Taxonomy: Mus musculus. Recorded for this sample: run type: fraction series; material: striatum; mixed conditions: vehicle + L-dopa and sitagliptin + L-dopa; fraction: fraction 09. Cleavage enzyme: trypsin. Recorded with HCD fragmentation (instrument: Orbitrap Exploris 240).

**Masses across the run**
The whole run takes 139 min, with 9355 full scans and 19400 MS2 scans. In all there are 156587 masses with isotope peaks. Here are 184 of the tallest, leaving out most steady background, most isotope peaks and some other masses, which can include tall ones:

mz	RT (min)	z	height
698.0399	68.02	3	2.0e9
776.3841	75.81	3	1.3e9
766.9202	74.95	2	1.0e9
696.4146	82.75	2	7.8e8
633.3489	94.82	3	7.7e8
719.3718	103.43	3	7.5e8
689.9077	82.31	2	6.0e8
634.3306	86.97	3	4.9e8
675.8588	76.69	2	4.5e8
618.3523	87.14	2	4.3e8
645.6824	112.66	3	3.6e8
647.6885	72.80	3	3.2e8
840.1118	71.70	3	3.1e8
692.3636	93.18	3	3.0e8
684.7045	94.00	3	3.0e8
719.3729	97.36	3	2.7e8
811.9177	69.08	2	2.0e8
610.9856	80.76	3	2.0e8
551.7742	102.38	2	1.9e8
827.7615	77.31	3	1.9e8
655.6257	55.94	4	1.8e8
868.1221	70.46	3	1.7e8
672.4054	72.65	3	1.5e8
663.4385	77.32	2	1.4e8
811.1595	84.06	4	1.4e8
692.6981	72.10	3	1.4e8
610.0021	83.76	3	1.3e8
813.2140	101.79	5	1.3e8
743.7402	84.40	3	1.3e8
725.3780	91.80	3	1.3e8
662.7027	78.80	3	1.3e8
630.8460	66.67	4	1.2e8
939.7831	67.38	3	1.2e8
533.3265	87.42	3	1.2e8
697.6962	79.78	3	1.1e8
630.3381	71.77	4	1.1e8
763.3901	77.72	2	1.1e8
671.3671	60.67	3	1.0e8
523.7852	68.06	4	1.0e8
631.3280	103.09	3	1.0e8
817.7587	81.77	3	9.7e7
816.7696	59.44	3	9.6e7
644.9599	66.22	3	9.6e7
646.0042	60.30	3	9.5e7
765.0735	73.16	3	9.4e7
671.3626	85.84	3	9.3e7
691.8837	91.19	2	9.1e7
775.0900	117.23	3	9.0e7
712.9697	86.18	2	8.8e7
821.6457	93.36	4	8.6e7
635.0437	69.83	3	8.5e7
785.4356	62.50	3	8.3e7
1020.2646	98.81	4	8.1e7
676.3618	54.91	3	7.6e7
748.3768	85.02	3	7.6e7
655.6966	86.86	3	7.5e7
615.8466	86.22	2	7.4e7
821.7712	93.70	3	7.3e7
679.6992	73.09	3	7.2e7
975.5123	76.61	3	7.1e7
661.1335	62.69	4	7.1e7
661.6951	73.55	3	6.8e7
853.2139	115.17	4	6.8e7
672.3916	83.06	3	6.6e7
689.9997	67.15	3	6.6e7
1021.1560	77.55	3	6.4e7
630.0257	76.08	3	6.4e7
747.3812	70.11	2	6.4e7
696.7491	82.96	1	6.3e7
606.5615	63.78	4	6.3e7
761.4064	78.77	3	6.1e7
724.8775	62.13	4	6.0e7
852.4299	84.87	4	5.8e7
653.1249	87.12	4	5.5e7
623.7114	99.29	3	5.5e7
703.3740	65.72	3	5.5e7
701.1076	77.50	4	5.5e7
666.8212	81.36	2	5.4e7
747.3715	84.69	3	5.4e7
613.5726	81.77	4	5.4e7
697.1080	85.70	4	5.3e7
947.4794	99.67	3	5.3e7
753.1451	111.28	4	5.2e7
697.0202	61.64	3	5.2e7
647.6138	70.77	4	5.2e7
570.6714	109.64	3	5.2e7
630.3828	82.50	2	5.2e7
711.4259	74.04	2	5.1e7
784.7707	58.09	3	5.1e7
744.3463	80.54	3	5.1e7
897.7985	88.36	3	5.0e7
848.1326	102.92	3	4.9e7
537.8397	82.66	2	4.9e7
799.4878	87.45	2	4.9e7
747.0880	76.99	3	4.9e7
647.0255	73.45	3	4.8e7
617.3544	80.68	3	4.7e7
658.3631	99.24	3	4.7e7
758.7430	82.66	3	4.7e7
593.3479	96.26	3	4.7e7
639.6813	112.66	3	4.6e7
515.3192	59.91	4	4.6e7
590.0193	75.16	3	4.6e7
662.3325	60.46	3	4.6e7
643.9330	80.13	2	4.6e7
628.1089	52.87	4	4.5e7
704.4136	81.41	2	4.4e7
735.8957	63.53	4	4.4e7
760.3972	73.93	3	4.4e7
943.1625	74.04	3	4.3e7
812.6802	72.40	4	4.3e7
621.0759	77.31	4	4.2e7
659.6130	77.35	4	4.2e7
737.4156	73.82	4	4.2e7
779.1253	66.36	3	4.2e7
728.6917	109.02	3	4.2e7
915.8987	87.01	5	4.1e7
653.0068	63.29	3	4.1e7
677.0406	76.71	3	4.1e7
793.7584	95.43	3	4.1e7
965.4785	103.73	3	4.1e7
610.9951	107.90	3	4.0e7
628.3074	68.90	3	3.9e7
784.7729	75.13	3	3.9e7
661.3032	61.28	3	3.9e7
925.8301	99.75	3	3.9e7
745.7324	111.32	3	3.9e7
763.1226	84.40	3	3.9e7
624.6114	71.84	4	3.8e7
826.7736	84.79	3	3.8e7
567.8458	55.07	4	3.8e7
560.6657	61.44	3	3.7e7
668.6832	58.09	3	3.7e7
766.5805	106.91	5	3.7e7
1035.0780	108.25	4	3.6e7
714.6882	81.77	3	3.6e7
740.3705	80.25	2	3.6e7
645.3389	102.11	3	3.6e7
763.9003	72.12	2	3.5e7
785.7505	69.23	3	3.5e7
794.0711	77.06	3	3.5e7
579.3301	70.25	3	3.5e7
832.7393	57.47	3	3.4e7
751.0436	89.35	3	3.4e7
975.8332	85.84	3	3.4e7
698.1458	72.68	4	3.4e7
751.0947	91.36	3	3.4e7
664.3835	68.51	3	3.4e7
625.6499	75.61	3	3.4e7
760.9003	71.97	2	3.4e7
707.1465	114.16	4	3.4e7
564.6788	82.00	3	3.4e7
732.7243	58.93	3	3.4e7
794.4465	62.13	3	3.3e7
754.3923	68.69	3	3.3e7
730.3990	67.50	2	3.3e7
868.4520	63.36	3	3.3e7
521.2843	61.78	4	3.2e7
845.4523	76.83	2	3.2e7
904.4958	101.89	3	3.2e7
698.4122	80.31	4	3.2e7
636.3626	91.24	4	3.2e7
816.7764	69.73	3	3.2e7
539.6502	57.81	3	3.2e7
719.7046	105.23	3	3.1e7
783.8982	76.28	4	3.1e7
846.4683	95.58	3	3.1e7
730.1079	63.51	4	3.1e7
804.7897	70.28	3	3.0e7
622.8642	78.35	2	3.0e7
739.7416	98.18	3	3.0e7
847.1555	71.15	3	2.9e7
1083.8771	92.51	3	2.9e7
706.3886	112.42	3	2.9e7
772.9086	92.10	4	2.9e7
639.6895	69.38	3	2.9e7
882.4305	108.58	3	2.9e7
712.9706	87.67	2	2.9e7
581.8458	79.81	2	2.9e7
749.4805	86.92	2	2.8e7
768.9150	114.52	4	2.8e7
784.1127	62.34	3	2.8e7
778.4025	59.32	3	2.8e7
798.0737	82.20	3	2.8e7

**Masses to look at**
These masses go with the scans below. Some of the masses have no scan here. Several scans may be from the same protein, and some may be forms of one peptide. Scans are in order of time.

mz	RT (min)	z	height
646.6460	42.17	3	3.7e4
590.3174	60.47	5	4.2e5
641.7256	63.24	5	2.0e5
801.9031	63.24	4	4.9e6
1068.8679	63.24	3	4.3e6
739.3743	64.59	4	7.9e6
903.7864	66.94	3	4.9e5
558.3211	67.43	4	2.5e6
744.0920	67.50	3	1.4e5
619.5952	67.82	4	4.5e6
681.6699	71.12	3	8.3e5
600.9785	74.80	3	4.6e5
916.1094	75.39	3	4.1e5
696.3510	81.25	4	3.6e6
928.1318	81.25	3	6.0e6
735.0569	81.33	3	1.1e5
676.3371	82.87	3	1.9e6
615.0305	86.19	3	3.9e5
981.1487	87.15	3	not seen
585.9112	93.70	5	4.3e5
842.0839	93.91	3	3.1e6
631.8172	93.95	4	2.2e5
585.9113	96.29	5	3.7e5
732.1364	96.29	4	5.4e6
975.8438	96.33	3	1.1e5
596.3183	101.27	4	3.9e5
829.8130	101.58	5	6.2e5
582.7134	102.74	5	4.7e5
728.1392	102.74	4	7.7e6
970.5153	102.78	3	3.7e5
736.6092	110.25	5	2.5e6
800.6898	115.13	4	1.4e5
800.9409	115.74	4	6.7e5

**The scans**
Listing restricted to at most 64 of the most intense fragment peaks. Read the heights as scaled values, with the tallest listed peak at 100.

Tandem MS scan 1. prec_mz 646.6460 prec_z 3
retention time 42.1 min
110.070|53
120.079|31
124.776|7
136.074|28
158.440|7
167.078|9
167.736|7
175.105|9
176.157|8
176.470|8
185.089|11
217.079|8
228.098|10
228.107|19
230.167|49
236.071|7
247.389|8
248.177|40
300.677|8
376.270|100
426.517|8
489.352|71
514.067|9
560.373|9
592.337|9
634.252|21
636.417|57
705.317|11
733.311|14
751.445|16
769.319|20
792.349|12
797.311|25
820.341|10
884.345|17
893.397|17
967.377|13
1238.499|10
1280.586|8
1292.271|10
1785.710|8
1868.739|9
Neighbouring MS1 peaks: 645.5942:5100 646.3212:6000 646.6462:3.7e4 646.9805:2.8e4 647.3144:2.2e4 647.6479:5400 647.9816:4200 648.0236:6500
Putative peptide: TRDM[Oxidation]GGYSTTTDFIK[TMT6plex] - high, 99%
Interpreted peaks: 376.270 (y1), 489.352 (y2), 636.417 (y3), 230.167 (intact tag), 120.079 (immonium F), 136.074 (immonium Y), 797.311 (b7), 634.252 (b6), 769.319 (a7), 884.345 (b8), 751.445 (y4), 733.311 (b7-CH4SO), 967.377 (b9-H2O), 820.341 (b8-CH4SO), 217.079 (internal TD)

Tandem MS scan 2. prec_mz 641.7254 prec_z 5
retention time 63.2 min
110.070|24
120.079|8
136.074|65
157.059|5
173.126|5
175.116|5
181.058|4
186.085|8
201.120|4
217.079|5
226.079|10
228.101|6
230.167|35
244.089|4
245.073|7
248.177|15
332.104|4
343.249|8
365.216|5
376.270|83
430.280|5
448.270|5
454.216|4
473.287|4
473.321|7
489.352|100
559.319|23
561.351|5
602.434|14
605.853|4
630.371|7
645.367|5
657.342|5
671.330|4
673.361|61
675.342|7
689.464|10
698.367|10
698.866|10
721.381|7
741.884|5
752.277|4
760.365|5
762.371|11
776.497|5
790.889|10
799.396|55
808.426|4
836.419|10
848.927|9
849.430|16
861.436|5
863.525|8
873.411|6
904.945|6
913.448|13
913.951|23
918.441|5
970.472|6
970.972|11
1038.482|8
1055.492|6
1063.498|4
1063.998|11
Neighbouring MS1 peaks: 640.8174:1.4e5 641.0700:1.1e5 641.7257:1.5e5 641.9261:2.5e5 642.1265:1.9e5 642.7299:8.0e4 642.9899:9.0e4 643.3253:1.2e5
Putative peptide: [TMT6plex]-ISENYSDK[TMT6plex]SDVENADESSSSILK[TMT6plex] - high, 99%
Interpreted peaks: 489.352 (y2), 376.270 (y1), 136.074 (immonium Y), 673.361 (b4), 799.396 (b10^2), 230.167 (intact tag), 559.319 (b3), 913.951 (b12^2 iso1), 849.430 (b11^2 iso1), 602.434 (y3), 913.448 (b12^2), 970.972 (b13^2 iso1), 1063.998 (b15^2 iso1), 226.079 (internal EN-H2O), 698.866 (b8^2 iso1), 698.367 (b8^2), 836.419 (b5), 790.889 (b10-NH3^2), 689.464 (y4), 848.927 (b11^2), 1038.482 (b7), 186.085 (internal NA), 343.249 (b1), 863.525 (y6), 245.073 (internal DE), 675.342 (internal DK[TMT6plex]SD), 970.472 (b13^2), 173.126 (internal SI-CO), 776.497 (y5), 217.079 (internal SE), 741.884 (b9^2), 645.367 (a4), 430.280 (b2), 808.426 (a5), 473.287 (internal DK[TMT6plex]), 332.104 (internal DES), 1063.498 (b15^2), 244.089 (internal EN), 201.120 (internal SI)

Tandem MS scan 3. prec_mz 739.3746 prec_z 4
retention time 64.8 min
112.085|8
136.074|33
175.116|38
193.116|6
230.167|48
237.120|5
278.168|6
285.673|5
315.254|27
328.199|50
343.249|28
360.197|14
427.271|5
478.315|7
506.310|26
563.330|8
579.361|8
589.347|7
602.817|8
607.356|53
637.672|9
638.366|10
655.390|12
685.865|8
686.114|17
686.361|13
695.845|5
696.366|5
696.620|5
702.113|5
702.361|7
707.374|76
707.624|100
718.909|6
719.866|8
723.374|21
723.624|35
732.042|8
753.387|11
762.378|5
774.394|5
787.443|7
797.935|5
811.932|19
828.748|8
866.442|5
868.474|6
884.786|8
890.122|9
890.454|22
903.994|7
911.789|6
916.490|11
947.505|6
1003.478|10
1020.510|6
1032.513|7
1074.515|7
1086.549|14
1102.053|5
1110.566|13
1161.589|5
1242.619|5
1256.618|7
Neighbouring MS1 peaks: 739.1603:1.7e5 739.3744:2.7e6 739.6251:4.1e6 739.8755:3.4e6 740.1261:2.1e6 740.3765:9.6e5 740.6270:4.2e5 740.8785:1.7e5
Putative peptide: [TMT6plex]-IYTPM[Oxidation]EYK[TMT6plex]GELASYDM[Oxidation]QLRR - fairly high, 90%
Interpreted peaks: 607.356 (b3), 328.199 (y5-CH4SO^2), 230.167 (intact tag), 175.116 (y1), 723.624 (p-CH4SO^4 iso1), 136.074 (immonium Y), 343.249 (b1), 315.254 (a1), 506.310 (b2), 723.374 (p-CH4SO^4), 360.197 (y5^2), 655.390 (y5-CH4SO), 916.490 (b6-CH4SO), 579.361 (a3), 112.085 (immonium R-NH3), 702.361 (y5-NH3), 787.443 (b5-CH4SO), 589.347 (b3-H2O), 478.315 (a2), 1020.510 (y8-CH4SO), 278.168 (y4-NH3^2), 427.271 (y3-NH3)

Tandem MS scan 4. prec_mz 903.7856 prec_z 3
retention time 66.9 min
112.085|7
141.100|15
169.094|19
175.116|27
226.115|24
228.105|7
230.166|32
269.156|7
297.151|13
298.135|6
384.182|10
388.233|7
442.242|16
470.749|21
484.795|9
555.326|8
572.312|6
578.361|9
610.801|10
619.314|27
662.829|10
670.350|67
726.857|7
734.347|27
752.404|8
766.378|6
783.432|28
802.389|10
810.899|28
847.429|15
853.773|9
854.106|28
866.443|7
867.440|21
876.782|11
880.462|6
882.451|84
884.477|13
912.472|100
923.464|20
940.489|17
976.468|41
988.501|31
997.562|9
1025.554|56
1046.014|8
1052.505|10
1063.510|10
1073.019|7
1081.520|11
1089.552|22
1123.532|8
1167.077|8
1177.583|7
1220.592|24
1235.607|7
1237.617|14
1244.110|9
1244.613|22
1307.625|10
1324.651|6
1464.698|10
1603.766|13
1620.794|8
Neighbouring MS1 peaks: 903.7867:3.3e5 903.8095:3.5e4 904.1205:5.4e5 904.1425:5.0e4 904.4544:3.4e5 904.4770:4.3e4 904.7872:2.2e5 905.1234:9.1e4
Putative peptide: [TMT6plex]-M[Oxidation]ELDLELPAGASPAEGGGPGGGGLRR - fairly high, 90%
Interpreted peaks: 912.472 (b6-CH4SO), 882.451 (p-CH4SO^3), 670.350 (b4-CH4SO), 1025.554 (b7-CH4SO), 976.468 (b6), 230.166 (intact tag), 988.501 (y22^2), 783.432 (b5-CH4SO), 810.899 (y19^2), 619.314 (y14^2), 734.347 (b4), 175.116 (y1), 1220.592 (y14-NH3), 226.115 (internal PAG), 1089.552 (b7), 470.749 (y11^2), 867.440 (y20^2), 923.464 (y11-NH3), 169.094 (internal PA), 940.489 (y11), 442.242 (y10^2), 847.429 (b5), 141.100 (internal PA-CO), 1237.617 (y14), 297.151 (internal PAGA), 1603.766 (y19-NH3), 610.801 (y14-NH3^2), 384.182 (internal PAGAS), 1307.625 (y15-NH3), 1052.505 (y12-NH3), 662.829 (y15^2), 802.389 (y19-NH3^2), 555.326 (b3-CH4SO), 1046.014 (y23^2), 1123.532 (y13-NH3), 1620.794 (y19), 1167.077 (y25^2), 752.404 (y8-NH3), 112.085 (immonium R-NH3), 866.443 (y10-NH3), 726.857 (y17^2), 1324.651 (y15), 298.135 (internal PAE)

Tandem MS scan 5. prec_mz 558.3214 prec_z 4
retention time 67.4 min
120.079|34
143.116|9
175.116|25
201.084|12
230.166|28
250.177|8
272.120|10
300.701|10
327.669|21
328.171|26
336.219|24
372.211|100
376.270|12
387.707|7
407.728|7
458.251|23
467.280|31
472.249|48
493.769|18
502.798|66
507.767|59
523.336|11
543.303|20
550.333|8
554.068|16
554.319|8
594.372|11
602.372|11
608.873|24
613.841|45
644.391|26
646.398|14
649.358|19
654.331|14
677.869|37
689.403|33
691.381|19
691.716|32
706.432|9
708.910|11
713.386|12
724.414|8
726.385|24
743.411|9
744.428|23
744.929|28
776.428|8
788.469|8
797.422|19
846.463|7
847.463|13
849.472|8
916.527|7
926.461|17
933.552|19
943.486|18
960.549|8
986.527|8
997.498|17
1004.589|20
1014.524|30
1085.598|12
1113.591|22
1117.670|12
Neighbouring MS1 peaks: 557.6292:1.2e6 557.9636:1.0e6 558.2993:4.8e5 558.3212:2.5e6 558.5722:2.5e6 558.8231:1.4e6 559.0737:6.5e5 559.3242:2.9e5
Putative peptide: [TMT6plex]-LREDAEAVLAGAVSSK[TMT6plex]R - high, 99%
Interpreted peaks: 372.211 (b4^2), 502.798 (y8^2), 507.767 (b7^2), 472.249 (b6^2), 613.841 (b9^2), 677.869 (b11^2), 689.403 (y4-NH3), 467.280 (y7^2), 1014.524 (b7), 230.166 (intact tag), 744.929 (y13^2 iso1), 644.391 (y11^2), 175.116 (y1), 608.873 (y10^2), 726.385 (b4-NH3), 744.428 (y13^2), 1113.591 (b8), 1004.589 (y8), 933.552 (y7), 797.422 (b5-NH3), 649.358 (b10^2), 943.486 (b6), 997.498 (b7-NH3), 926.461 (b6-NH3), 554.068 (p-NH3^4), 1085.598 (a8), 201.084 (internal AE), 713.386 (b12^2), 1117.670 (y9), 708.910 (y12^2), 602.372 (y3-NH3), 272.120 (internal AEA), 706.432 (y4), 743.411 (b4), 554.319 (p-NH3^4 iso1), 986.527 (a7), 550.333 (y9-H2O^2), 250.177 (b2^2), 788.469 (y5-NH3), 916.527 (y7-NH3), 407.728 (b5^2)

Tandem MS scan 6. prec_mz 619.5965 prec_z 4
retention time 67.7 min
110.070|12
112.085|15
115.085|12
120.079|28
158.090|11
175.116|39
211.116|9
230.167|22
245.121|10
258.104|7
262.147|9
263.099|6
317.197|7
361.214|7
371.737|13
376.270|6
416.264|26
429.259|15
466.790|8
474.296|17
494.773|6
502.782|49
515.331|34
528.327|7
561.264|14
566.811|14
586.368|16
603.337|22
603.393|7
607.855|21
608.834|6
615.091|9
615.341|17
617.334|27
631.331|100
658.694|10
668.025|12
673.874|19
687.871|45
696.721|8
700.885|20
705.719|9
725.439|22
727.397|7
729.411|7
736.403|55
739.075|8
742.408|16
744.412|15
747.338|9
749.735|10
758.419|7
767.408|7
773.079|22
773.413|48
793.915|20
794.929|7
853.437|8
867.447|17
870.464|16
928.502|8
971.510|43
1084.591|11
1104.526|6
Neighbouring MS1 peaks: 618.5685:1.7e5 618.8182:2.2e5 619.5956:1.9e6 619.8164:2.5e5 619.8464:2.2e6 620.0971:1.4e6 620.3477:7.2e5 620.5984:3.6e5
Putative peptide: [TMT6plex]-SVVARFDAGELITQRELVSR - high, 99%
Interpreted peaks: 631.331 (b10^2), 736.403 (y13^2), 502.782 (b7^2), 687.871 (b11^2), 971.510 (y8-NH3), 175.116 (y1), 515.331 (b3), 120.079 (immonium F), 416.264 (b2), 603.337 (y5), 230.167 (intact tag), 725.439 (b5-NH3), 607.855 (y10^2), 700.885 (y12^2), 793.915 (y14^2), 867.447 (y15^2), 615.341 (p-NH3^4), 474.296 (y4), 586.368 (b4), 742.408 (y6-NH3), 870.464 (y7-NH3), 112.085 (immonium R-NH3), 744.412 (b12^2), 566.811 (b9^2), 371.737 (b5^2), 668.025 (b16^3), 158.090 (y1-NH3), 1084.591 (y9-NH3), 245.121 (y2-NH3), 262.147 (y2), 615.091 (p-H2O^4), 705.719 (b17^3), 928.502 (b15-NH3^2), 361.214 (y3), 794.929 (b13^2), 317.197 (b1), 727.397 (y13-H2O^2), 258.104 (internal AGE), 494.773 (y8^2), 263.099 (internal FD)

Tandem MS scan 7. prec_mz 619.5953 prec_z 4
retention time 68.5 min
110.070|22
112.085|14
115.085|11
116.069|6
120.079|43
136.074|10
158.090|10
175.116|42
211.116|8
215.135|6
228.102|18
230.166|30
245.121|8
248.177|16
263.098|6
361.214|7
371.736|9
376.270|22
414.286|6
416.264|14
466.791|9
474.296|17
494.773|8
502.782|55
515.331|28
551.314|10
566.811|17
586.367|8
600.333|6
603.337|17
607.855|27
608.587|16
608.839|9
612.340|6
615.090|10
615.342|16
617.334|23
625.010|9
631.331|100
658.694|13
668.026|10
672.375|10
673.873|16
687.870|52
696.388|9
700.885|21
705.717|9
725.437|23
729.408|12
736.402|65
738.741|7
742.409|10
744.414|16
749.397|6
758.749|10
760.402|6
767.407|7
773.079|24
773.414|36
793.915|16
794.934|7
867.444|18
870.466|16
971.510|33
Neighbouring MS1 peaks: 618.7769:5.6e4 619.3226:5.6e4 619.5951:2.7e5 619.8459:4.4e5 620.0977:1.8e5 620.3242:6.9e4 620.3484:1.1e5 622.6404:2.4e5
The same precursor as scan 6. Shared peaks include that scan's y4, y5, y8^2, y10^2, y12^2, y13^2, y14^2 and y15^2.
Putative peptide: [TMT6plex]-SVVARFDAGELITQRELVSR - high, 99%
Interpreted peaks: 631.331 (b10^2), 736.402 (y13^2), 502.782 (b7^2), 687.870 (b11^2), 120.079 (immonium F), 175.116 (y1), 971.510 (y8-NH3), 230.166 (intact tag), 515.331 (b3), 607.855 (y10^2), 725.437 (b5-NH3), 700.885 (y12^2), 867.444 (y15^2), 566.811 (b9^2), 474.296 (y4), 603.337 (y5), 744.414 (b12^2), 615.342 (p-NH3^4), 793.915 (y14^2), 870.466 (y7-NH3), 416.264 (b2), 112.085 (immonium R-NH3), 158.090 (y1-NH3), 668.026 (b16^3), 672.375 (y11^2), 742.409 (y6-NH3), 615.090 (p-H2O^4), 551.314 (y9^2), 625.010 (b15^3), 371.736 (b5^2), 705.717 (b17^3), 586.367 (b4), 245.121 (y2-NH3), 494.773 (y8^2), 361.214 (y3), 738.741 (b18^3), 794.934 (b13^2), 263.098 (internal FD), 215.135 (internal IT)

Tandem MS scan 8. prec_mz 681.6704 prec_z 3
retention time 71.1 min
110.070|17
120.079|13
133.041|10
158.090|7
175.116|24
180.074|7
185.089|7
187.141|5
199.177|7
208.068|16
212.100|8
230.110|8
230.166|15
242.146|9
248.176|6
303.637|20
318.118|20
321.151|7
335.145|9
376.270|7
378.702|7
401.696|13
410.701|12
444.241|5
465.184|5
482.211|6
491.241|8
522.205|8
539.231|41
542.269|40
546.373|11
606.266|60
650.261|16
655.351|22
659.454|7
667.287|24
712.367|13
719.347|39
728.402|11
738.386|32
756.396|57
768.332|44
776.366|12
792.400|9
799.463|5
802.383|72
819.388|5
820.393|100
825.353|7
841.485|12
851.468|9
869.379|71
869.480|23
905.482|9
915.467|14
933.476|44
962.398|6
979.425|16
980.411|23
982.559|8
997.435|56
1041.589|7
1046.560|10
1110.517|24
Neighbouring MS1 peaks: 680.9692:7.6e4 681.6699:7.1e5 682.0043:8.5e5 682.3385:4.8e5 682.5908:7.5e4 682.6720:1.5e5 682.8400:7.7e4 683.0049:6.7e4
Putative peptide: [TMT6plex]-M[Oxidation]NDLTIIQTTQGFC[Carbamidomethyl]R - high, 99%
Interpreted peaks: 820.393 (b5), 802.383 (b5-H2O), 869.379 (y7), 606.266 (b3), 756.396 (b5-CH4SO), 997.435 (y8), 768.332 (y6), 933.476 (b6), 539.231 (y4), 542.269 (b3-CH4SO), 719.347 (b4), 667.287 (y5), 1110.517 (y9), 175.116 (y1), 869.480 (b6-CH4SO), 980.411 (y8-NH3), 655.351 (b4-CH4SO), 318.118 (y2-NH3), 650.261 (y5-NH3), 979.425 (y8-H2O), 230.166 (intact tag), 915.467 (b6-H2O), 120.079 (immonium F), 1046.560 (b7), 133.041 (immonium C(cam)), 335.145 (y2), 792.400 (a5), 242.146 (internal IQ), 905.482 (a6), 491.241 (b2), 982.559 (b7-CH4SO), 522.205 (y4-NH3), 212.100 (internal QT-H2O), 230.110 (internal QT), 158.090 (y1-NH3), 482.211 (y3), 444.241 (internal IQTT), 465.184 (y3-NH3)

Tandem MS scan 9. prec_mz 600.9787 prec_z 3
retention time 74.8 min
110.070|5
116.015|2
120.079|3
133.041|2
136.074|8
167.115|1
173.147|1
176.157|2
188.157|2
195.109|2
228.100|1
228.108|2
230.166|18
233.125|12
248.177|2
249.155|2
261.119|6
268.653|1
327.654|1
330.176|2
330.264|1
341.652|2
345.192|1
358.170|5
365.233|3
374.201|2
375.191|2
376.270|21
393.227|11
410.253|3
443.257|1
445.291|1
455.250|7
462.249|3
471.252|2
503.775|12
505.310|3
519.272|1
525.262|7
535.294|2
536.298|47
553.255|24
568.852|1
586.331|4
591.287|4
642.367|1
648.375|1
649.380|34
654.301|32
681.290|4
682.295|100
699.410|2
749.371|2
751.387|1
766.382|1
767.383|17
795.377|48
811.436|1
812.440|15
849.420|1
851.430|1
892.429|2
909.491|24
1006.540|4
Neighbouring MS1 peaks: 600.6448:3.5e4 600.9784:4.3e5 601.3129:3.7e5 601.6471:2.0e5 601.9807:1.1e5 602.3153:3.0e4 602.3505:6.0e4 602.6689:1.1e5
Putative peptide: [TMT6plex]-YC[Carbamidomethyl]ELPPYLC[Carbamidomethyl]K[TMT6plex] - high, 99%
Interpreted peaks: 682.295 (b3), 795.377 (b4), 536.298 (y2), 649.380 (y3), 654.301 (a3), 909.491 (y5), 553.255 (b2), 376.270 (y1), 230.166 (intact tag), 767.383 (a4), 812.440 (y4), 233.125 (internal PY-CO), 503.775 (y6^2), 393.227 (b1), 136.074 (immonium Y), 455.250 (y5^2), 525.262 (a2), 261.119 (internal PY), 358.170 (internal PPY), 1006.540 (y6), 365.233 (a1), 471.252 (internal LPPY), 195.109 (internal PP), 374.201 (internal PYL), 133.041 (immonium C(cam)), 892.429 (b5), 268.653 (y2^2), 167.115 (internal PP-CO), 519.272 (y2-NH3)

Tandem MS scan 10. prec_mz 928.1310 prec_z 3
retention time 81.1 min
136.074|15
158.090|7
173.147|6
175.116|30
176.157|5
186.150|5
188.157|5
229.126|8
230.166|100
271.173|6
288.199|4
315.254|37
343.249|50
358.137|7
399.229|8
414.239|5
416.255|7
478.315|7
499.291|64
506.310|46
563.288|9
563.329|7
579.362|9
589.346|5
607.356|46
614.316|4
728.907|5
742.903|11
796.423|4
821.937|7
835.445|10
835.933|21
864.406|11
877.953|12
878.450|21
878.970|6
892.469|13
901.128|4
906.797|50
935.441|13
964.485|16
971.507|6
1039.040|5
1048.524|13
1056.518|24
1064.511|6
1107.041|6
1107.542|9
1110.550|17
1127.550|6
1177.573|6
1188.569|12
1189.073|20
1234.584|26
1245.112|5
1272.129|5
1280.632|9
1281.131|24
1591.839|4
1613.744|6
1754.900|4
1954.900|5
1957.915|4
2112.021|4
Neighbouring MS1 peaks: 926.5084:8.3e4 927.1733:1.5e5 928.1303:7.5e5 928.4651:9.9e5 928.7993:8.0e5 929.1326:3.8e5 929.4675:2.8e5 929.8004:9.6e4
Relative to scan 3, the neutral mass is about 172.10 Da lighter. The peaks in common include scan 3's b1, b2, b3 and y1.
Putative peptide: [TMT6plex]-IYTPMEYK[TMT6plex]GELASYDM[Oxidation]QLR - high, 99%
Interpreted peaks: 230.166 (intact tag), 499.291 (y4-CH4SO), 906.797 (p-CH4SO^3), 343.249 (b1), 506.310 (b2), 607.356 (b3), 315.254 (a1), 175.116 (y1), 1234.584 (y11-CH4SO), 835.933 (b10^2), 878.450 (internal PMEYK[TMT6plex]), 1110.550 (b15^2), 964.485 (b6), 136.074 (immonium Y), 935.441 (y8-CH4SO), 1048.524 (y9-CH4SO), 892.469 (b11^2), 864.406 (y7-CH4SO), 742.903 (b8^2), 835.445 (b5), 579.362 (a3), 563.288 (y4), 399.229 (y3-NH3), 478.315 (a2), 416.255 (y3), 158.090 (y1-NH3), 358.137 (internal PME), 1177.573 (y10-CH4SO), 271.173 (y2-NH3), 971.507 (b13^2), 1127.550 (b7), 589.346 (b3-H2O), 1591.839 (y12-CH4SO), 2112.021 (y16-CH4SO), 1754.900 (y13-CH4SO), 614.316 (y5-CH4SO), 288.199 (y2)

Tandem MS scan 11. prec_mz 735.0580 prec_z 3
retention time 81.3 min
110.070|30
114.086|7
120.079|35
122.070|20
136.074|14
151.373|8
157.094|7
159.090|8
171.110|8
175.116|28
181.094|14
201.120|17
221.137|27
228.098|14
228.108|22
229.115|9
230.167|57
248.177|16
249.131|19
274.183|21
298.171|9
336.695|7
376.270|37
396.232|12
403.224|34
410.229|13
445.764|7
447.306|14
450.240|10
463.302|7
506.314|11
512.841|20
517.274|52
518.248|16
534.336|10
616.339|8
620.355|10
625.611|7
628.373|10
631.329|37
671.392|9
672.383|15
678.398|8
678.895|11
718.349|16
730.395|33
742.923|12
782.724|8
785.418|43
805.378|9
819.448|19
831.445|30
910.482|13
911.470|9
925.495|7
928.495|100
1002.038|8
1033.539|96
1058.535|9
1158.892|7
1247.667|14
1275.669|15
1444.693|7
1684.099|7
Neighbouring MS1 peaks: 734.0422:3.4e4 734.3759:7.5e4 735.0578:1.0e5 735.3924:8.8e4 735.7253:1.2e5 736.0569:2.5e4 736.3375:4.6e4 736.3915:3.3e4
Putative peptide: not identified

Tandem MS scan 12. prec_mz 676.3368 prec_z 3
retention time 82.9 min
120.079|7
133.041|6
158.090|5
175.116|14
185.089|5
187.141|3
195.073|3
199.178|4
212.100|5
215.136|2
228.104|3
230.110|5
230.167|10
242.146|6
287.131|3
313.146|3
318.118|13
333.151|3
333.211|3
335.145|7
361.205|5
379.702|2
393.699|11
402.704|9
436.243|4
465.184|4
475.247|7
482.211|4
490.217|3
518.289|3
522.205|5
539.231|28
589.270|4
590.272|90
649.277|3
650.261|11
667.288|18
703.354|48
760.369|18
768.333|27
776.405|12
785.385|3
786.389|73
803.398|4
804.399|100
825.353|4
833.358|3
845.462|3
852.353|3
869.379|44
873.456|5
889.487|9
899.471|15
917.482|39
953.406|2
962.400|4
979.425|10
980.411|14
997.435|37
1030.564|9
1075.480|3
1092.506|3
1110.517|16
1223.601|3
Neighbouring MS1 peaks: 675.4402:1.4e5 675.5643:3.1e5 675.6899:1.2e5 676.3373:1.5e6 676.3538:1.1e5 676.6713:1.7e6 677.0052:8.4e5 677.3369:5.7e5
Relative to scan 8, this peptide measures about 16.00 Da lighter. Shared peaks include scan 8's y2, y3, y4, y5, y6, y7, y8 and y9. Shifted by that mass: that scan's b2 to 475.247, b3 to 590.272, b4 to 703.354, b5 to 804.399, b6 to 917.482.
Putative peptide: [TMT6plex]-MNDLTIIQTTQGFC[Carbamidomethyl]R - high, 99%
Interpreted peaks: 804.399 (b5), 590.272 (b3), 786.389 (b5-H2O), 703.354 (b4), 869.379 (y7), 917.482 (b6), 997.435 (y8), 539.231 (y4), 768.333 (y6), 667.288 (y5), 1110.517 (y9), 899.471 (b6-H2O), 980.411 (y8-NH3), 175.116 (y1), 318.118 (y2-NH3), 776.405 (a5), 650.261 (y5-NH3), 230.167 (intact tag), 979.425 (y8-H2O), 889.487 (a6), 1030.564 (b7), 120.079 (immonium F), 475.247 (b2), 335.145 (y2), 242.146 (internal IQ), 133.041 (immonium C(cam)), 361.205 (b1), 230.110 (internal QT), 212.100 (internal QT-H2O), 158.090 (y1-NH3), 522.205 (y4-NH3), 465.184 (y3-NH3), 482.211 (y3), 187.141 (internal LT-CO), 1092.506 (y9-H2O), 1223.601 (y10), 287.131 (internal TQG), 333.151 (internal QGF), 490.217 (y8-H2O^2), 852.353 (y7-NH3), 333.211 (a1), 215.136 (internal LT)

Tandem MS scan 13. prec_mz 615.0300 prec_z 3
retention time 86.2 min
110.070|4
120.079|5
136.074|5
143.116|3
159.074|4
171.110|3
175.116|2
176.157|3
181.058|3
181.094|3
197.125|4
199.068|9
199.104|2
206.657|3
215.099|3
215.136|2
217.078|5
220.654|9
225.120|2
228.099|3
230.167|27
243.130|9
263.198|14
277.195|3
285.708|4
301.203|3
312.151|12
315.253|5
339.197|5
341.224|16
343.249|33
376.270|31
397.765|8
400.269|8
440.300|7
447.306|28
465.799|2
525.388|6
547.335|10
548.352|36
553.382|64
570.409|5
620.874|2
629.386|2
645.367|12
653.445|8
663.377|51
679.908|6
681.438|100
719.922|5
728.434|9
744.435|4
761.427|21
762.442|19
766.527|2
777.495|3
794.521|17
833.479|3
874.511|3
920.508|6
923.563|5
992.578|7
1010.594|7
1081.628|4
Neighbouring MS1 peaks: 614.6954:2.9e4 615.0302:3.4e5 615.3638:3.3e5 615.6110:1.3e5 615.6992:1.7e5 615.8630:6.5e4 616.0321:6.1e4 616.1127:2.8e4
Putative peptide: [TMT6plex]-LPIQLESAVDTAK[TMT6plex] - high, 99%
Interpreted peaks: 681.438 (b4), 553.382 (b3), 663.377 (y4), 548.352 (y3), 343.249 (b1), 376.270 (y1), 447.306 (y2), 230.167 (intact tag), 762.442 (y5), 794.521 (b5), 645.367 (y4-H2O), 199.068 (internal ES-H2O), 243.130 (internal LE), 653.445 (a4), 992.578 (b7-H2O), 440.300 (b2), 1010.594 (b7), 525.388 (a3), 920.508 (y7), 315.253 (a1), 217.078 (internal ES), 923.563 (b6), 339.197 (internal PIQ), 744.435 (y5-H2O), 1081.628 (b8), 159.074 (internal SA), 143.116 (internal AV-CO), 215.099 (internal VD), 777.495 (b5-NH3), 833.479 (y6), 171.110 (internal AV), 225.120 (internal LE-H2O), 766.527 (a5), 215.136 (internal LE-CO)

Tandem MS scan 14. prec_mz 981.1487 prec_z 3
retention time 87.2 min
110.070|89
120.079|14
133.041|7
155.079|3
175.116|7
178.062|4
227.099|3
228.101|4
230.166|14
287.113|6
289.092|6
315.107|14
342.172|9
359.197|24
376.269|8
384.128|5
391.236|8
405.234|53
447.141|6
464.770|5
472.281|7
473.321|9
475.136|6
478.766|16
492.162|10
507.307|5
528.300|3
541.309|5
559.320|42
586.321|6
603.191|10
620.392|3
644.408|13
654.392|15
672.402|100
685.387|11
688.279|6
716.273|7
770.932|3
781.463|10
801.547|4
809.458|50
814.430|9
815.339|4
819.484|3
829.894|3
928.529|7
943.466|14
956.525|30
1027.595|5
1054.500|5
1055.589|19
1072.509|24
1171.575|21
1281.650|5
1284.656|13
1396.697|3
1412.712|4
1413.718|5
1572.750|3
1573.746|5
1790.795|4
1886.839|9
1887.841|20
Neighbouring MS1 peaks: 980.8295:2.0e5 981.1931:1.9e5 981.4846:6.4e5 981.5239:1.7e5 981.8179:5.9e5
Putative peptide: [TMT6plex]-ELSIHFVPGC[Carbamidomethyl]C[Carbamidomethyl]QLVEEEVNIPSR - high, 99%
Interpreted peaks: 672.402 (b4), 110.070 (immonium H), 405.234 (b5^2), 809.458 (b5), 559.320 (b3), 956.525 (b6), 359.197 (y3), 1072.509 (y9), 1171.575 (y10), 1055.589 (b7), 478.766 (b6^2), 654.392 (b4-H2O), 120.079 (immonium F), 943.466 (y8), 315.107 (internal PGC[Carbamidomethyl]), 230.166 (intact tag), 644.408 (a4), 1284.656 (y11), 685.387 (y6), 603.191 (internal PGC[Carbamidomethyl]C[Carbamidomethyl]Q), 781.463 (a5), 342.172 (y3-NH3), 1886.839 (y16), 814.430 (y7), 133.041 (immonium C(cam)), 716.273 (internal PGC[Carbamidomethyl]C[Carbamidomethyl]QL), 928.529 (a6), 175.116 (y1), 472.281 (y4), 475.136 (internal PGC[Carbamidomethyl]C[Carbamidomethyl]), 586.321 (y5), 289.092 (internal C[Carbamidomethyl]Q), 541.309 (b3-H2O), 1573.746 (y13 iso1), 1413.718 (y12 iso1), 1027.595 (a7), 1054.500 (y9-H2O), 1412.712 (y12), 155.079 (internal PG), 528.300 (b7^2), 1572.750 (y13)

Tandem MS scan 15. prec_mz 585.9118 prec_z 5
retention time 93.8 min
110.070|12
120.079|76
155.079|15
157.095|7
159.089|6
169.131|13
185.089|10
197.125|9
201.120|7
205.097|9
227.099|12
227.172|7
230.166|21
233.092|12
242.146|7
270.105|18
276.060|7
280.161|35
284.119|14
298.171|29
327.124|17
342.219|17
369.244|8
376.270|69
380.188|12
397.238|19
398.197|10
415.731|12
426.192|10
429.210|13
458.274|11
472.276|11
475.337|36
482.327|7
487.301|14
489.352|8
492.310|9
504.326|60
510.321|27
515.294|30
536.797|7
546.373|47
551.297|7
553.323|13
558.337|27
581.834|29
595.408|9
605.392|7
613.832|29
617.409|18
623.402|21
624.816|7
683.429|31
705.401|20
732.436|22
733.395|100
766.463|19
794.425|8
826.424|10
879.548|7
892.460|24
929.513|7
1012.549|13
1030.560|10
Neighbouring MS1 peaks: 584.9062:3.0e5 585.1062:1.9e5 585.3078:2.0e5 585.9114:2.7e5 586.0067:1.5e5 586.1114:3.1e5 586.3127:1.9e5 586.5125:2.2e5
Putative peptide: [TMT6plex]-VEGAFPVTMLPGDGVGPELM[Oxidation]HAVK[TMT6plex] - high, 99%
Interpreted peaks: 733.395 (b5), 120.079 (immonium F), 376.270 (y1), 546.373 (y3), 475.337 (y2), 280.161 (internal PVT-H2O), 683.429 (y4), 515.294 (b3), 298.171 (internal PVT), 613.832 (y9^2), 581.834 (y9-CH4SO^2), 230.166 (intact tag), 705.401 (a5), 766.463 (y5-CH4SO), 270.105 (internal PGD), 342.219 (y4^2), 327.124 (internal PGDG), 155.079 (internal PG), 487.301 (a3), 284.119 (internal GPE), 429.210 (internal PVTM), 169.131 (internal PV-CO), 1012.549 (b8-H2O), 415.731 (y5^2), 233.092 (internal TM), 110.070 (immonium H), 227.099 (internal PE), 458.274 (b2), 472.276 (y6^2), 1030.560 (b8), 426.192 (internal PGDGV), 826.424 (y14^2), 197.125 (internal PV), 205.097 (internal TM-CO), 794.425 (y14-CH4SO^2), 929.513 (b7), 879.548 (y6-CH4SO), 157.095 (internal GV), 536.797 (y7^2), 201.120 (internal VT)

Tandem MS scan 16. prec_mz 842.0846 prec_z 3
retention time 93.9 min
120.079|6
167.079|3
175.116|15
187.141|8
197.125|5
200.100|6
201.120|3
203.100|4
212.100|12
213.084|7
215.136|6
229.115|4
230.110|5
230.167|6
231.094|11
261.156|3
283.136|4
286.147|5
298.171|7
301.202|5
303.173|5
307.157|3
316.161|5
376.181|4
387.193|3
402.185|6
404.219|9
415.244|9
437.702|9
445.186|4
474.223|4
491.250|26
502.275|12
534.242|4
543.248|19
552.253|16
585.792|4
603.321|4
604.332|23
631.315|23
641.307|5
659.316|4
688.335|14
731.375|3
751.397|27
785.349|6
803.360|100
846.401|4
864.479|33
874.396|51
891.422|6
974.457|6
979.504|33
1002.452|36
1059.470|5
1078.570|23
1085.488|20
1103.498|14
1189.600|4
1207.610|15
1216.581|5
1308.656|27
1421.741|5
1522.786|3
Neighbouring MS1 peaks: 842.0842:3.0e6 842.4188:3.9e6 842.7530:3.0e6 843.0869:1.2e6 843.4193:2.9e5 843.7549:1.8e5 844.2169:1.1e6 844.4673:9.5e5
Putative peptide: [TMT6plex]-ANSEGDAQTLTEVDLFISTQR - high, 99%
Interpreted peaks: 803.360 (b6), 874.396 (b7), 1002.452 (b8), 864.479 (y7), 979.504 (y8), 751.397 (y6), 1308.656 (y11), 491.250 (y4), 631.315 (b4), 604.332 (y5), 1078.570 (y9), 1085.488 (b9-H2O), 175.116 (y1), 1207.610 (y10), 1103.498 (b9), 688.335 (b5), 502.275 (b3), 212.100 (internal QT-H2O), 231.094 (internal TE), 404.219 (y3), 415.244 (b2), 187.141 (internal TL-CO), 213.084 (internal TE-H2O), 974.457 (a8), 215.136 (internal TL), 785.349 (b6-H2O), 200.100 (internal AQ), 120.079 (immonium F), 230.167 (intact tag), 286.147 (y2-NH3), 230.110 (internal QT), 1421.741 (y12), 197.125 (internal TL-H2O), 303.173 (y2), 1216.581 (b10), 301.202 (b1), 603.321 (a4), 846.401 (a7), 445.186 (internal TEVD), 376.181 (internal DLF), 203.100 (internal TE-CO), 229.115 (internal EV), 474.223 (y4-NH3), 1189.600 (y10-H2O), 1522.786 (y13), 261.156 (internal LF), 201.120 (internal IS), 387.193 (y3-NH3)

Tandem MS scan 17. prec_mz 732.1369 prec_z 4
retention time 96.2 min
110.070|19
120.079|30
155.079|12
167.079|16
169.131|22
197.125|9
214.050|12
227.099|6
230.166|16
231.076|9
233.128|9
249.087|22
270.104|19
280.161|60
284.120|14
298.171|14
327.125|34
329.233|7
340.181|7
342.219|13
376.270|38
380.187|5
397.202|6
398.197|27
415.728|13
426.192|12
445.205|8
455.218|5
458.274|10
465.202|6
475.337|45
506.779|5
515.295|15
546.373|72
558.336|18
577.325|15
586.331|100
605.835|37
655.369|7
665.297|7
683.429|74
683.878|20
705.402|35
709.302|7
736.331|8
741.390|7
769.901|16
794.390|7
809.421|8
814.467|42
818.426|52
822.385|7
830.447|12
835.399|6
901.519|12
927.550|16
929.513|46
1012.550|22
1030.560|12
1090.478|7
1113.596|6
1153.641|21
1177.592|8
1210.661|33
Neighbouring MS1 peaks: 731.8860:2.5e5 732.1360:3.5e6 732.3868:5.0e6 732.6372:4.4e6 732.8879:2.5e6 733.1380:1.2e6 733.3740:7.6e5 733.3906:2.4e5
Same neutral mass as scan 15, in a different charge state, but 2 min later. A modification may sit on another residue here, which would move the fragments between the two sites. The peaks in common include scan 15's b3, b7, b8, y1, y2, y3, y4 and y4^2.
Putative peptide: [TMT6plex]-VEGAFPVTM[Oxidation]LPGDGVGPELMHAVK[TMT6plex] - high, 99%
Interpreted peaks: 586.331 (b4), 683.429 (y4), 546.373 (y3), 280.161 (internal PVT-H2O), 818.426 (y14^2), 929.513 (b7), 475.337 (y2), 814.467 (y5), 376.270 (y1), 605.835 (y9^2), 327.125 (internal PGDG), 1210.661 (y9), 120.079 (immonium F), 169.131 (internal PV-CO), 1012.550 (b8-H2O), 249.087 (internal TM[Oxidation]), 1153.641 (y8), 683.878 (y11^2), 110.070 (immonium H), 270.104 (internal PGD), 558.336 (a4), 927.550 (y6), 230.166 (intact tag), 769.901 (y13^2), 577.325 (y8^2), 515.295 (b3), 298.171 (internal PVT), 284.120 (internal GPE), 342.219 (y4^2), 1030.560 (b8), 426.192 (internal PGDGV), 830.447 (b6), 901.519 (a7), 155.079 (internal PG), 458.274 (b2), 197.125 (internal PV), 231.076 (internal TM[Oxidation]-H2O), 445.205 (internal PVTM[Oxidation]), 809.421 (y14-H2O^2), 1177.592 (b9), 340.181 (internal PEL), 655.369 (y10^2), 741.390 (y12^2), 329.233 (b1), 227.099 (internal PE), 1113.596 (b9-CH4SO), 397.202 (internal GPEL)

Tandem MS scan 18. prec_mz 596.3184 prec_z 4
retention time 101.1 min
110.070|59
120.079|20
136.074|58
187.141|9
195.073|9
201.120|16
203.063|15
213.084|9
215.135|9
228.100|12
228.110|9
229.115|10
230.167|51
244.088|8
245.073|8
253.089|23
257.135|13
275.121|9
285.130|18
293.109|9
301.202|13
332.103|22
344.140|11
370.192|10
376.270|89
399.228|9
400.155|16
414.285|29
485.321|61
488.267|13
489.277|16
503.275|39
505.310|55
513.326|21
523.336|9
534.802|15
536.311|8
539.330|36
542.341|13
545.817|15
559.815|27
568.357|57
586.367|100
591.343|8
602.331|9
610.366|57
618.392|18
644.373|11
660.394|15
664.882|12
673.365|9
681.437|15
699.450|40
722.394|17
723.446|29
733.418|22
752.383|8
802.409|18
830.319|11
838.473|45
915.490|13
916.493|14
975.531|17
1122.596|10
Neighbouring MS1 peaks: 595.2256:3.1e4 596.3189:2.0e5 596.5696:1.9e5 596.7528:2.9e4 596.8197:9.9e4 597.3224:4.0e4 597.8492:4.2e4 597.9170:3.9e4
Putative peptide: [TMT6plex]-AIATLMSDEVFHDIAYK[TMT6plex] - high, 99%
Interpreted peaks: 586.367 (b4), 376.270 (y1), 485.321 (b3), 110.070 (immonium H), 136.074 (immonium Y), 568.357 (b4-H2O), 610.366 (y3), 230.167 (intact tag), 838.473 (y5), 699.450 (b5), 539.330 (y2), 723.446 (y4), 414.285 (b2), 253.089 (internal HD), 332.103 (internal SDE), 120.079 (immonium F), 285.130 (internal FH), 975.531 (y6), 400.155 (internal FHD), 201.120 (internal EV-CO), 681.437 (b5-H2O), 203.063 (internal SD), 301.202 (b1), 257.135 (internal FH-CO), 488.267 (y6^2), 344.140 (internal DEV), 1122.596 (y7), 229.115 (internal EV), 215.135 (internal TL), 187.141 (internal TL-CO), 602.331 (y8-H2O^2), 245.073 (internal DE)

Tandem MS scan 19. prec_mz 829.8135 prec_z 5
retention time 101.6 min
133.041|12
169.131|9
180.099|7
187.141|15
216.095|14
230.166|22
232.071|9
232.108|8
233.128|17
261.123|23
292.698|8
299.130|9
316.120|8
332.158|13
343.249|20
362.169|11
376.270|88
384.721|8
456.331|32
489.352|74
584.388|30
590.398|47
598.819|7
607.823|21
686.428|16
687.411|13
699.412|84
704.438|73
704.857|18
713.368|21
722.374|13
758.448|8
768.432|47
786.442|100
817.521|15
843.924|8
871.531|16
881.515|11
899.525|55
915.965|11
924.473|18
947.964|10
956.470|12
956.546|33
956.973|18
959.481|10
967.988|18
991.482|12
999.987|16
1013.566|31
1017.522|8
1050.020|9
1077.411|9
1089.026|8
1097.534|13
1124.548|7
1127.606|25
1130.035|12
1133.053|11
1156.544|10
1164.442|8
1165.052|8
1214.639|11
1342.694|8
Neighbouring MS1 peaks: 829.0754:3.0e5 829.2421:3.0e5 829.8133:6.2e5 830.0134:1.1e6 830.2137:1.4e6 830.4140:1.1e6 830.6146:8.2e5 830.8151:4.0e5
Putative peptide: [TMT6plex]-LLQDSLGGNSQTIM[Oxidation]IAC[Carbamidomethyl]VSPSDRDFM[Oxidation]ETLNTLK[TMT6plex] - high, 99%
Interpreted peaks: 786.442 (b5), 376.270 (y1), 699.412 (b4), 489.352 (y2), 704.438 (y4), 899.525 (b6), 590.398 (y3), 768.432 (b5-H2O), 956.546 (b7), 456.331 (b2), 1013.566 (b8), 584.388 (b3), 1127.606 (b9), 261.123 (internal IM[Oxidation]), 230.166 (intact tag), 343.249 (b1), 967.988 (y15-CH4SO^2), 956.973 (y14^2 iso1), 924.473 (y14-CH4SO^2), 233.128 (internal IM[Oxidation]-CO), 999.987 (y15^2), 686.428 (y4-H2O), 871.531 (a6), 817.521 (y5), 216.095 (internal SQ), 687.411 (y4-NH3), 332.158 (internal M[Oxidation]IA), 956.470 (y14^2), 133.041 (immonium C(cam)), 991.482 (y15-NH3^2), 362.169 (internal TIM[Oxidation]), 881.515 (b6-H2O), 1133.053 (y18-CH4SO^2), 1214.639 (b10), 947.964 (y14-NH3^2), 1156.544 (y18-NH3^2), 232.071 (internal AC[Carbamidomethyl]), 316.120 (internal GGNS), 1165.052 (y18^2), 758.448 (a5), 1342.694 (b11)

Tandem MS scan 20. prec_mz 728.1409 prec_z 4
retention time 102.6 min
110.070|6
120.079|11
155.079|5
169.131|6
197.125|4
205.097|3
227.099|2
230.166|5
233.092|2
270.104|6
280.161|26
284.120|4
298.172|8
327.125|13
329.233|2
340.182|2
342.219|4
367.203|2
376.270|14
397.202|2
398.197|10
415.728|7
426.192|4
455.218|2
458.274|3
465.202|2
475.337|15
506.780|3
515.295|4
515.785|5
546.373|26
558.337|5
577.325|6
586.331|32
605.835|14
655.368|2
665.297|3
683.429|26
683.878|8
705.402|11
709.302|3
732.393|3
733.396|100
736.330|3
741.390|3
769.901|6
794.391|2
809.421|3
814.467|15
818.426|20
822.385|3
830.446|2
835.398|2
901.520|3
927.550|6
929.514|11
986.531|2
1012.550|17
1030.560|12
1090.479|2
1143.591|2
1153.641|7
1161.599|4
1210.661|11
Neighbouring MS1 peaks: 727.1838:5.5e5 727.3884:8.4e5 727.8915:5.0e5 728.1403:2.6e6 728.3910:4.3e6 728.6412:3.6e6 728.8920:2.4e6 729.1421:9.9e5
Relative to scan 17, this peptide measures about 15.98 Da lighter. Recurring here: scan 17's y8^2, y9, y9^2, y10^2, y11^2, y12^2, y13^2 and y14^2. Moved by the same mass: that scan's b9 to 1161.599.
Putative peptide: [TMT6plex]-VEGAFPVTMLPGDGVGPELMHAVK[TMT6plex] - high, 99%
Interpreted peaks: 733.396 (b5), 586.331 (b4), 683.429 (y4), 546.373 (y3), 280.161 (internal PVT-H2O), 818.426 (y14^2), 1012.550 (b8-H2O), 814.467 (y5), 475.337 (y2), 605.835 (y9^2), 376.270 (y1), 327.125 (internal PGDG), 1030.560 (b8), 120.079 (immonium F), 1210.661 (y9), 705.402 (a5), 929.514 (b7), 298.172 (internal PVT), 683.878 (y11^2), 1153.641 (y8), 270.104 (internal PGD), 110.070 (immonium H), 927.550 (y6), 169.131 (internal PV-CO), 769.901 (y13^2), 577.325 (y8^2), 155.079 (internal PG), 230.166 (intact tag), 558.337 (a4), 284.120 (internal GPE), 342.219 (y4^2), 515.295 (b3), 197.125 (internal PV), 426.192 (internal PGDGV), 1161.599 (b9), 458.274 (b2), 205.097 (internal TM-CO), 809.421 (y14-H2O^2), 732.393 (y12-H2O^2), 741.390 (y12^2), 901.520 (a7), 340.182 (internal PEL), 233.092 (internal TM), 227.099 (internal PE), 655.368 (y10^2), 329.233 (b1), 1143.591 (b9-H2O), 397.202 (internal GPEL), 830.446 (b6)

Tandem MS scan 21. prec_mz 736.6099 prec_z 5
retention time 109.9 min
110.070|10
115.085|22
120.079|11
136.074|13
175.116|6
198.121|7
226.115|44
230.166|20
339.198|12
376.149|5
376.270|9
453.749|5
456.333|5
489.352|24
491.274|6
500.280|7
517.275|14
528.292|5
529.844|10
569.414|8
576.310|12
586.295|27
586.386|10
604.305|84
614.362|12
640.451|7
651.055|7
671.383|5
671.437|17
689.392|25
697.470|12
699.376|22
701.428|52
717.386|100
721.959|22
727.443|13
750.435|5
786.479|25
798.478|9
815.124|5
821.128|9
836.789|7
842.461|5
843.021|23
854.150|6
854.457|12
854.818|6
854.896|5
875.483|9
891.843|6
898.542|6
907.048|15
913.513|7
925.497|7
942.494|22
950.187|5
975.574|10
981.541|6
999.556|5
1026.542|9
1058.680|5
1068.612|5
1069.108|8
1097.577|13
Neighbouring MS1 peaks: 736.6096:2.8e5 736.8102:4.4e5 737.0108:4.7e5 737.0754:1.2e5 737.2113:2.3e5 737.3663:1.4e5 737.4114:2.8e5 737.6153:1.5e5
Putative peptide: [TMT6plex]-EASSLPQLVEM[Oxidation]IADHQIETGLLK[TMT6plex]PDLK[TMT6plex] - high, 99%
Interpreted peaks: 717.386 (b5), 604.305 (b4), 701.428 (y4), 226.115 (internal PQ), 586.295 (b4-H2O), 786.479 (y10^2), 689.392 (a5), 489.352 (y2), 843.021 (y11^2), 721.959 (y9^2), 942.494 (b7), 699.376 (b5-H2O), 230.166 (intact tag), 671.437 (y8^2), 907.048 (y12^2), 517.275 (b3), 339.198 (internal LPQ), 576.310 (a4), 529.844 (y5^2), 975.574 (y13^2), 586.386 (y6^2), 110.070 (immonium H), 376.270 (y1), 875.483 (y19^3), 1069.108 (y15^2 iso1), 198.121 (internal PQ-CO), 898.542 (y12-NH3^2), 1058.680 (y5), 1068.612 (y15^2), 376.149 (internal VEM[Oxidation]), 842.461 (y18^3), 750.435 (y16^3)

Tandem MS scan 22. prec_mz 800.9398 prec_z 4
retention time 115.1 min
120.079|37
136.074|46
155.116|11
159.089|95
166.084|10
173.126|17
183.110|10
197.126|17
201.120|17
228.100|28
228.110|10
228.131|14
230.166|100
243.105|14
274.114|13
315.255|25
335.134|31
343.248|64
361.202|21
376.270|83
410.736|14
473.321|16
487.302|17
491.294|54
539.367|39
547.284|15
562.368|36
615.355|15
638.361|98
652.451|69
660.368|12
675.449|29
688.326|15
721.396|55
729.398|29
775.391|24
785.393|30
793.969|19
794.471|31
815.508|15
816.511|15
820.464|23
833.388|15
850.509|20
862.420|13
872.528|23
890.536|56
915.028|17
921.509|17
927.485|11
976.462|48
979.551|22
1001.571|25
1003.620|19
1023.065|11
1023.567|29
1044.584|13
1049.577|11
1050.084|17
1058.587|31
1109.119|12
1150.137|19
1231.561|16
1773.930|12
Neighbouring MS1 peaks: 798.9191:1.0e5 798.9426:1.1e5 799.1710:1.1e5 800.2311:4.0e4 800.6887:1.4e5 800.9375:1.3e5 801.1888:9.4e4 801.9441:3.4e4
Putative peptide: [TMT6plex]-IPVLYGEVEK[TMT6plex]LEESAVTVM[Oxidation]FDK[TMT6plex] with an M+1 precursor - high, 99%
Interpreted peaks: 230.166 (intact tag), 638.361 (y3), 376.270 (y1), 652.451 (b4), 343.248 (b1), 721.396 (y4-CH4SO), 491.294 (y2), 136.074 (immonium Y), 539.367 (b3), 120.079 (immonium F), 794.471 (b10^2 iso1), 1058.587 (b15^2), 785.393 (y4), 1023.567 (b14^2 iso1), 1001.571 (b7), 315.255 (a1), 820.464 (y5-CH4SO), 872.528 (b6), 979.551 (b13^2), 850.509 (b11^2), 1150.137 (b17-NH3^2), 793.969 (b10^2), 1050.084 (b15-H2O^2 iso1), 201.120 (internal VT), 487.302 (internal EK[TMT6plex]), 197.126 (internal PV), 173.126 (internal VT-CO), 921.509 (y6-CH4SO), 915.028 (b12^2), 816.511 (b5 iso1), 815.508 (b5), 1049.577 (b15-H2O^2), 1023.065 (b14^2), 183.110 (internal VT-H2O)

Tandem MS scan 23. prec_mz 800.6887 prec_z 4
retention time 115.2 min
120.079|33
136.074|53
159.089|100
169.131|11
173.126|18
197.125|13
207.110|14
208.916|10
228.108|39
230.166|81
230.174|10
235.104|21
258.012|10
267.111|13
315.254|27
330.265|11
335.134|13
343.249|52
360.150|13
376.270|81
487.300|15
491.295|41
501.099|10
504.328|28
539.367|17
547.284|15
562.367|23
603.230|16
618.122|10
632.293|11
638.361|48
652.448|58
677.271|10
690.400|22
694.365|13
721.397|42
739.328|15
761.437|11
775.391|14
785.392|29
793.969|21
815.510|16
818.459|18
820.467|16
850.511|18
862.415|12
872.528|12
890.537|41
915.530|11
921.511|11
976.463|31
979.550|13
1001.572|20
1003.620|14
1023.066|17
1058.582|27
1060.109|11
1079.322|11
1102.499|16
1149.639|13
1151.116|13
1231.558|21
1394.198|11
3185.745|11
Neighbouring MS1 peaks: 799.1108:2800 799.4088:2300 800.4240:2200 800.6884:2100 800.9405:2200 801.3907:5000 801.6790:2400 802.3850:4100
Putative peptide: [TMT6plex]-IPVLYGEVEK[TMT6plex]LEESAVTVM[Oxidation]FDK[TMT6plex] - high, 99%
Interpreted peaks: 230.166 (intact tag), 376.270 (y1), 652.448 (b4), 136.074 (immonium Y), 343.249 (b1), 638.361 (y3), 721.397 (y4-CH4SO), 491.295 (y2), 120.079 (immonium F), 785.392 (y4), 315.254 (a1), 1058.582 (b15^2), 793.969 (b10^2), 1001.572 (b7), 850.511 (b11^2), 1023.066 (b14^2), 539.367 (b3), 820.467 (y5-CH4SO), 815.510 (b5), 487.300 (internal EK[TMT6plex]), 197.125 (internal PV), 1149.639 (b17-H2O^2), 979.550 (b13^2), 872.528 (b6), 921.511 (y6-CH4SO), 169.131 (internal PV-CO)

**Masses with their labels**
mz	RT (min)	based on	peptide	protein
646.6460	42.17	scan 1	TRDM[Oxidation]GGYSTTTDFIK[TMT6plex]	Idh3b
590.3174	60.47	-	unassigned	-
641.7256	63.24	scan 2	[TMT6plex]-ISENYSDK[TMT6plex]SDVENADESSSSILK[TMT6plex]	Slc4a4
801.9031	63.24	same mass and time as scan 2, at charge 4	[TMT6plex]-ISENYSDK[TMT6plex]SDVENADESSSSILK[TMT6plex]	Slc4a4
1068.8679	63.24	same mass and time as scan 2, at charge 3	[TMT6plex]-ISENYSDK[TMT6plex]SDVENADESSSSILK[TMT6plex]	Slc4a4
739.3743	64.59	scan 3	[TMT6plex]-IYTPM[Oxidation]EYK[TMT6plex]GELASYDM[Oxidation]QLRR	Idh3b
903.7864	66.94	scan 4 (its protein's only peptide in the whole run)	[TMT6plex]-M[Oxidation]ELDLELPAGASPAEGGGPGGGGLRR	Pabir1 (rests on one peptide)
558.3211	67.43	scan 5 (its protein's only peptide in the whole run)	[TMT6plex]-LREDAEAVLAGAVSSK[TMT6plex]R	Slc25a42 (rests on one peptide)
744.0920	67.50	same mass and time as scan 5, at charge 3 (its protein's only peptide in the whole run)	[TMT6plex]-LREDAEAVLAGAVSSK[TMT6plex]R	Slc25a42 (rests on one peptide)
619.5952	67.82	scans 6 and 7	[TMT6plex]-SVVARFDAGELITQRELVSR	Phb1
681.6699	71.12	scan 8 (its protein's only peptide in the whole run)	[TMT6plex]-M[Oxidation]NDLTIIQTTQGFC[Carbamidomethyl]R	Pgm2 (rests on one peptide)
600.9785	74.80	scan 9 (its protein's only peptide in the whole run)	[TMT6plex]-YC[Carbamidomethyl]ELPPYLC[Carbamidomethyl]K[TMT6plex]	Gdpd1 (rests on one peptide)
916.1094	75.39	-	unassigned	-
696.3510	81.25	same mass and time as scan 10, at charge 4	[TMT6plex]-IYTPMEYK[TMT6plex]GELASYDM[Oxidation]QLR	Idh3b
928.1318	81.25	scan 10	[TMT6plex]-IYTPMEYK[TMT6plex]GELASYDM[Oxidation]QLR	Idh3b
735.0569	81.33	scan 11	unassigned	-
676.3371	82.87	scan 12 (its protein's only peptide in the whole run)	[TMT6plex]-MNDLTIIQTTQGFC[Carbamidomethyl]R	Pgm2 (rests on one peptide)
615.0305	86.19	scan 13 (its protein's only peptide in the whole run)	[TMT6plex]-LPIQLESAVDTAK[TMT6plex]	Chrm3 (rests on one peptide)
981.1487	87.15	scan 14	[TMT6plex]-ELSIHFVPGC[Carbamidomethyl]C[Carbamidomethyl]QLVEEEVNIPSR	Mat2b
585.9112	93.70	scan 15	[TMT6plex]-VEGAFPVTMLPGDGVGPELM[Oxidation]HAVK[TMT6plex]	Idh3b
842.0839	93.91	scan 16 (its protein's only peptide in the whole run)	[TMT6plex]-ANSEGDAQTLTEVDLFISTQR	Apba2 (rests on one peptide)
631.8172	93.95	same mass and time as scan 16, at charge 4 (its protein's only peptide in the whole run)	[TMT6plex]-ANSEGDAQTLTEVDLFISTQR	Apba2 (rests on one peptide)
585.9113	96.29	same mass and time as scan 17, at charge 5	[TMT6plex]-VEGAFPVTM[Oxidation]LPGDGVGPELMHAVK[TMT6plex]	Idh3b
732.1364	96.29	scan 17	[TMT6plex]-VEGAFPVTM[Oxidation]LPGDGVGPELMHAVK[TMT6plex]	Idh3b
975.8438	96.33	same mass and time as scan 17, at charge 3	[TMT6plex]-VEGAFPVTM[Oxidation]LPGDGVGPELMHAVK[TMT6plex]	Idh3b
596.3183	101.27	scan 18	[TMT6plex]-AIATLMSDEVFHDIAYK[TMT6plex]	Slc4a4
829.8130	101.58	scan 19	[TMT6plex]-LLQDSLGGNSQTIM[Oxidation]IAC[Carbamidomethyl]VSPSDRDFM[Oxidation]ETLNTLK[TMT6plex]	Kif21a (or a close relative)
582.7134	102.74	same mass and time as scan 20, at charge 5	[TMT6plex]-VEGAFPVTMLPGDGVGPELMHAVK[TMT6plex]	Idh3b
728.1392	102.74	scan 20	[TMT6plex]-VEGAFPVTMLPGDGVGPELMHAVK[TMT6plex]	Idh3b
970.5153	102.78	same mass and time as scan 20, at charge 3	[TMT6plex]-VEGAFPVTMLPGDGVGPELMHAVK[TMT6plex]	Idh3b
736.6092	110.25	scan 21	[TMT6plex]-EASSLPQLVEM[Oxidation]IADHQIETGLLK[TMT6plex]PDLK[TMT6plex]	Slc4a4
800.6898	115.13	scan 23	[TMT6plex]-IPVLYGEVEK[TMT6plex]LEESAVTVM[Oxidation]FDK[TMT6plex]	Mat2b
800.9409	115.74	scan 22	[TMT6plex]-IPVLYGEVEK[TMT6plex]LEESAVTVM[Oxidation]FDK[TMT6plex] with an M+1 precursor	Mat2b

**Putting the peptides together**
- Scans 1, 3, 10, 15, 17 and 20: 4 peptides of Isocitrate dehydrogenase [NAD] subunit, mitochondrial (Idh3b, Q91VA7). These scans cover residues 44-67, 114-133 and 359-373 of its 384 residues.
- Scans 2, 18 and 21: 3 peptides of Electrogenic sodium bicarbonate cotransporter 1 (Slc4a4, O88343). These scans cover residues 60-82, 175-201 and 343-359 of its 1079 residues.
- Scans 14, 22 and 23: 2 peptides of Methionine adenosyltransferase 2 subunit beta (Mat2b, Q99LB6). These scans cover residues 7-29 and 182-203 of its 334 residues.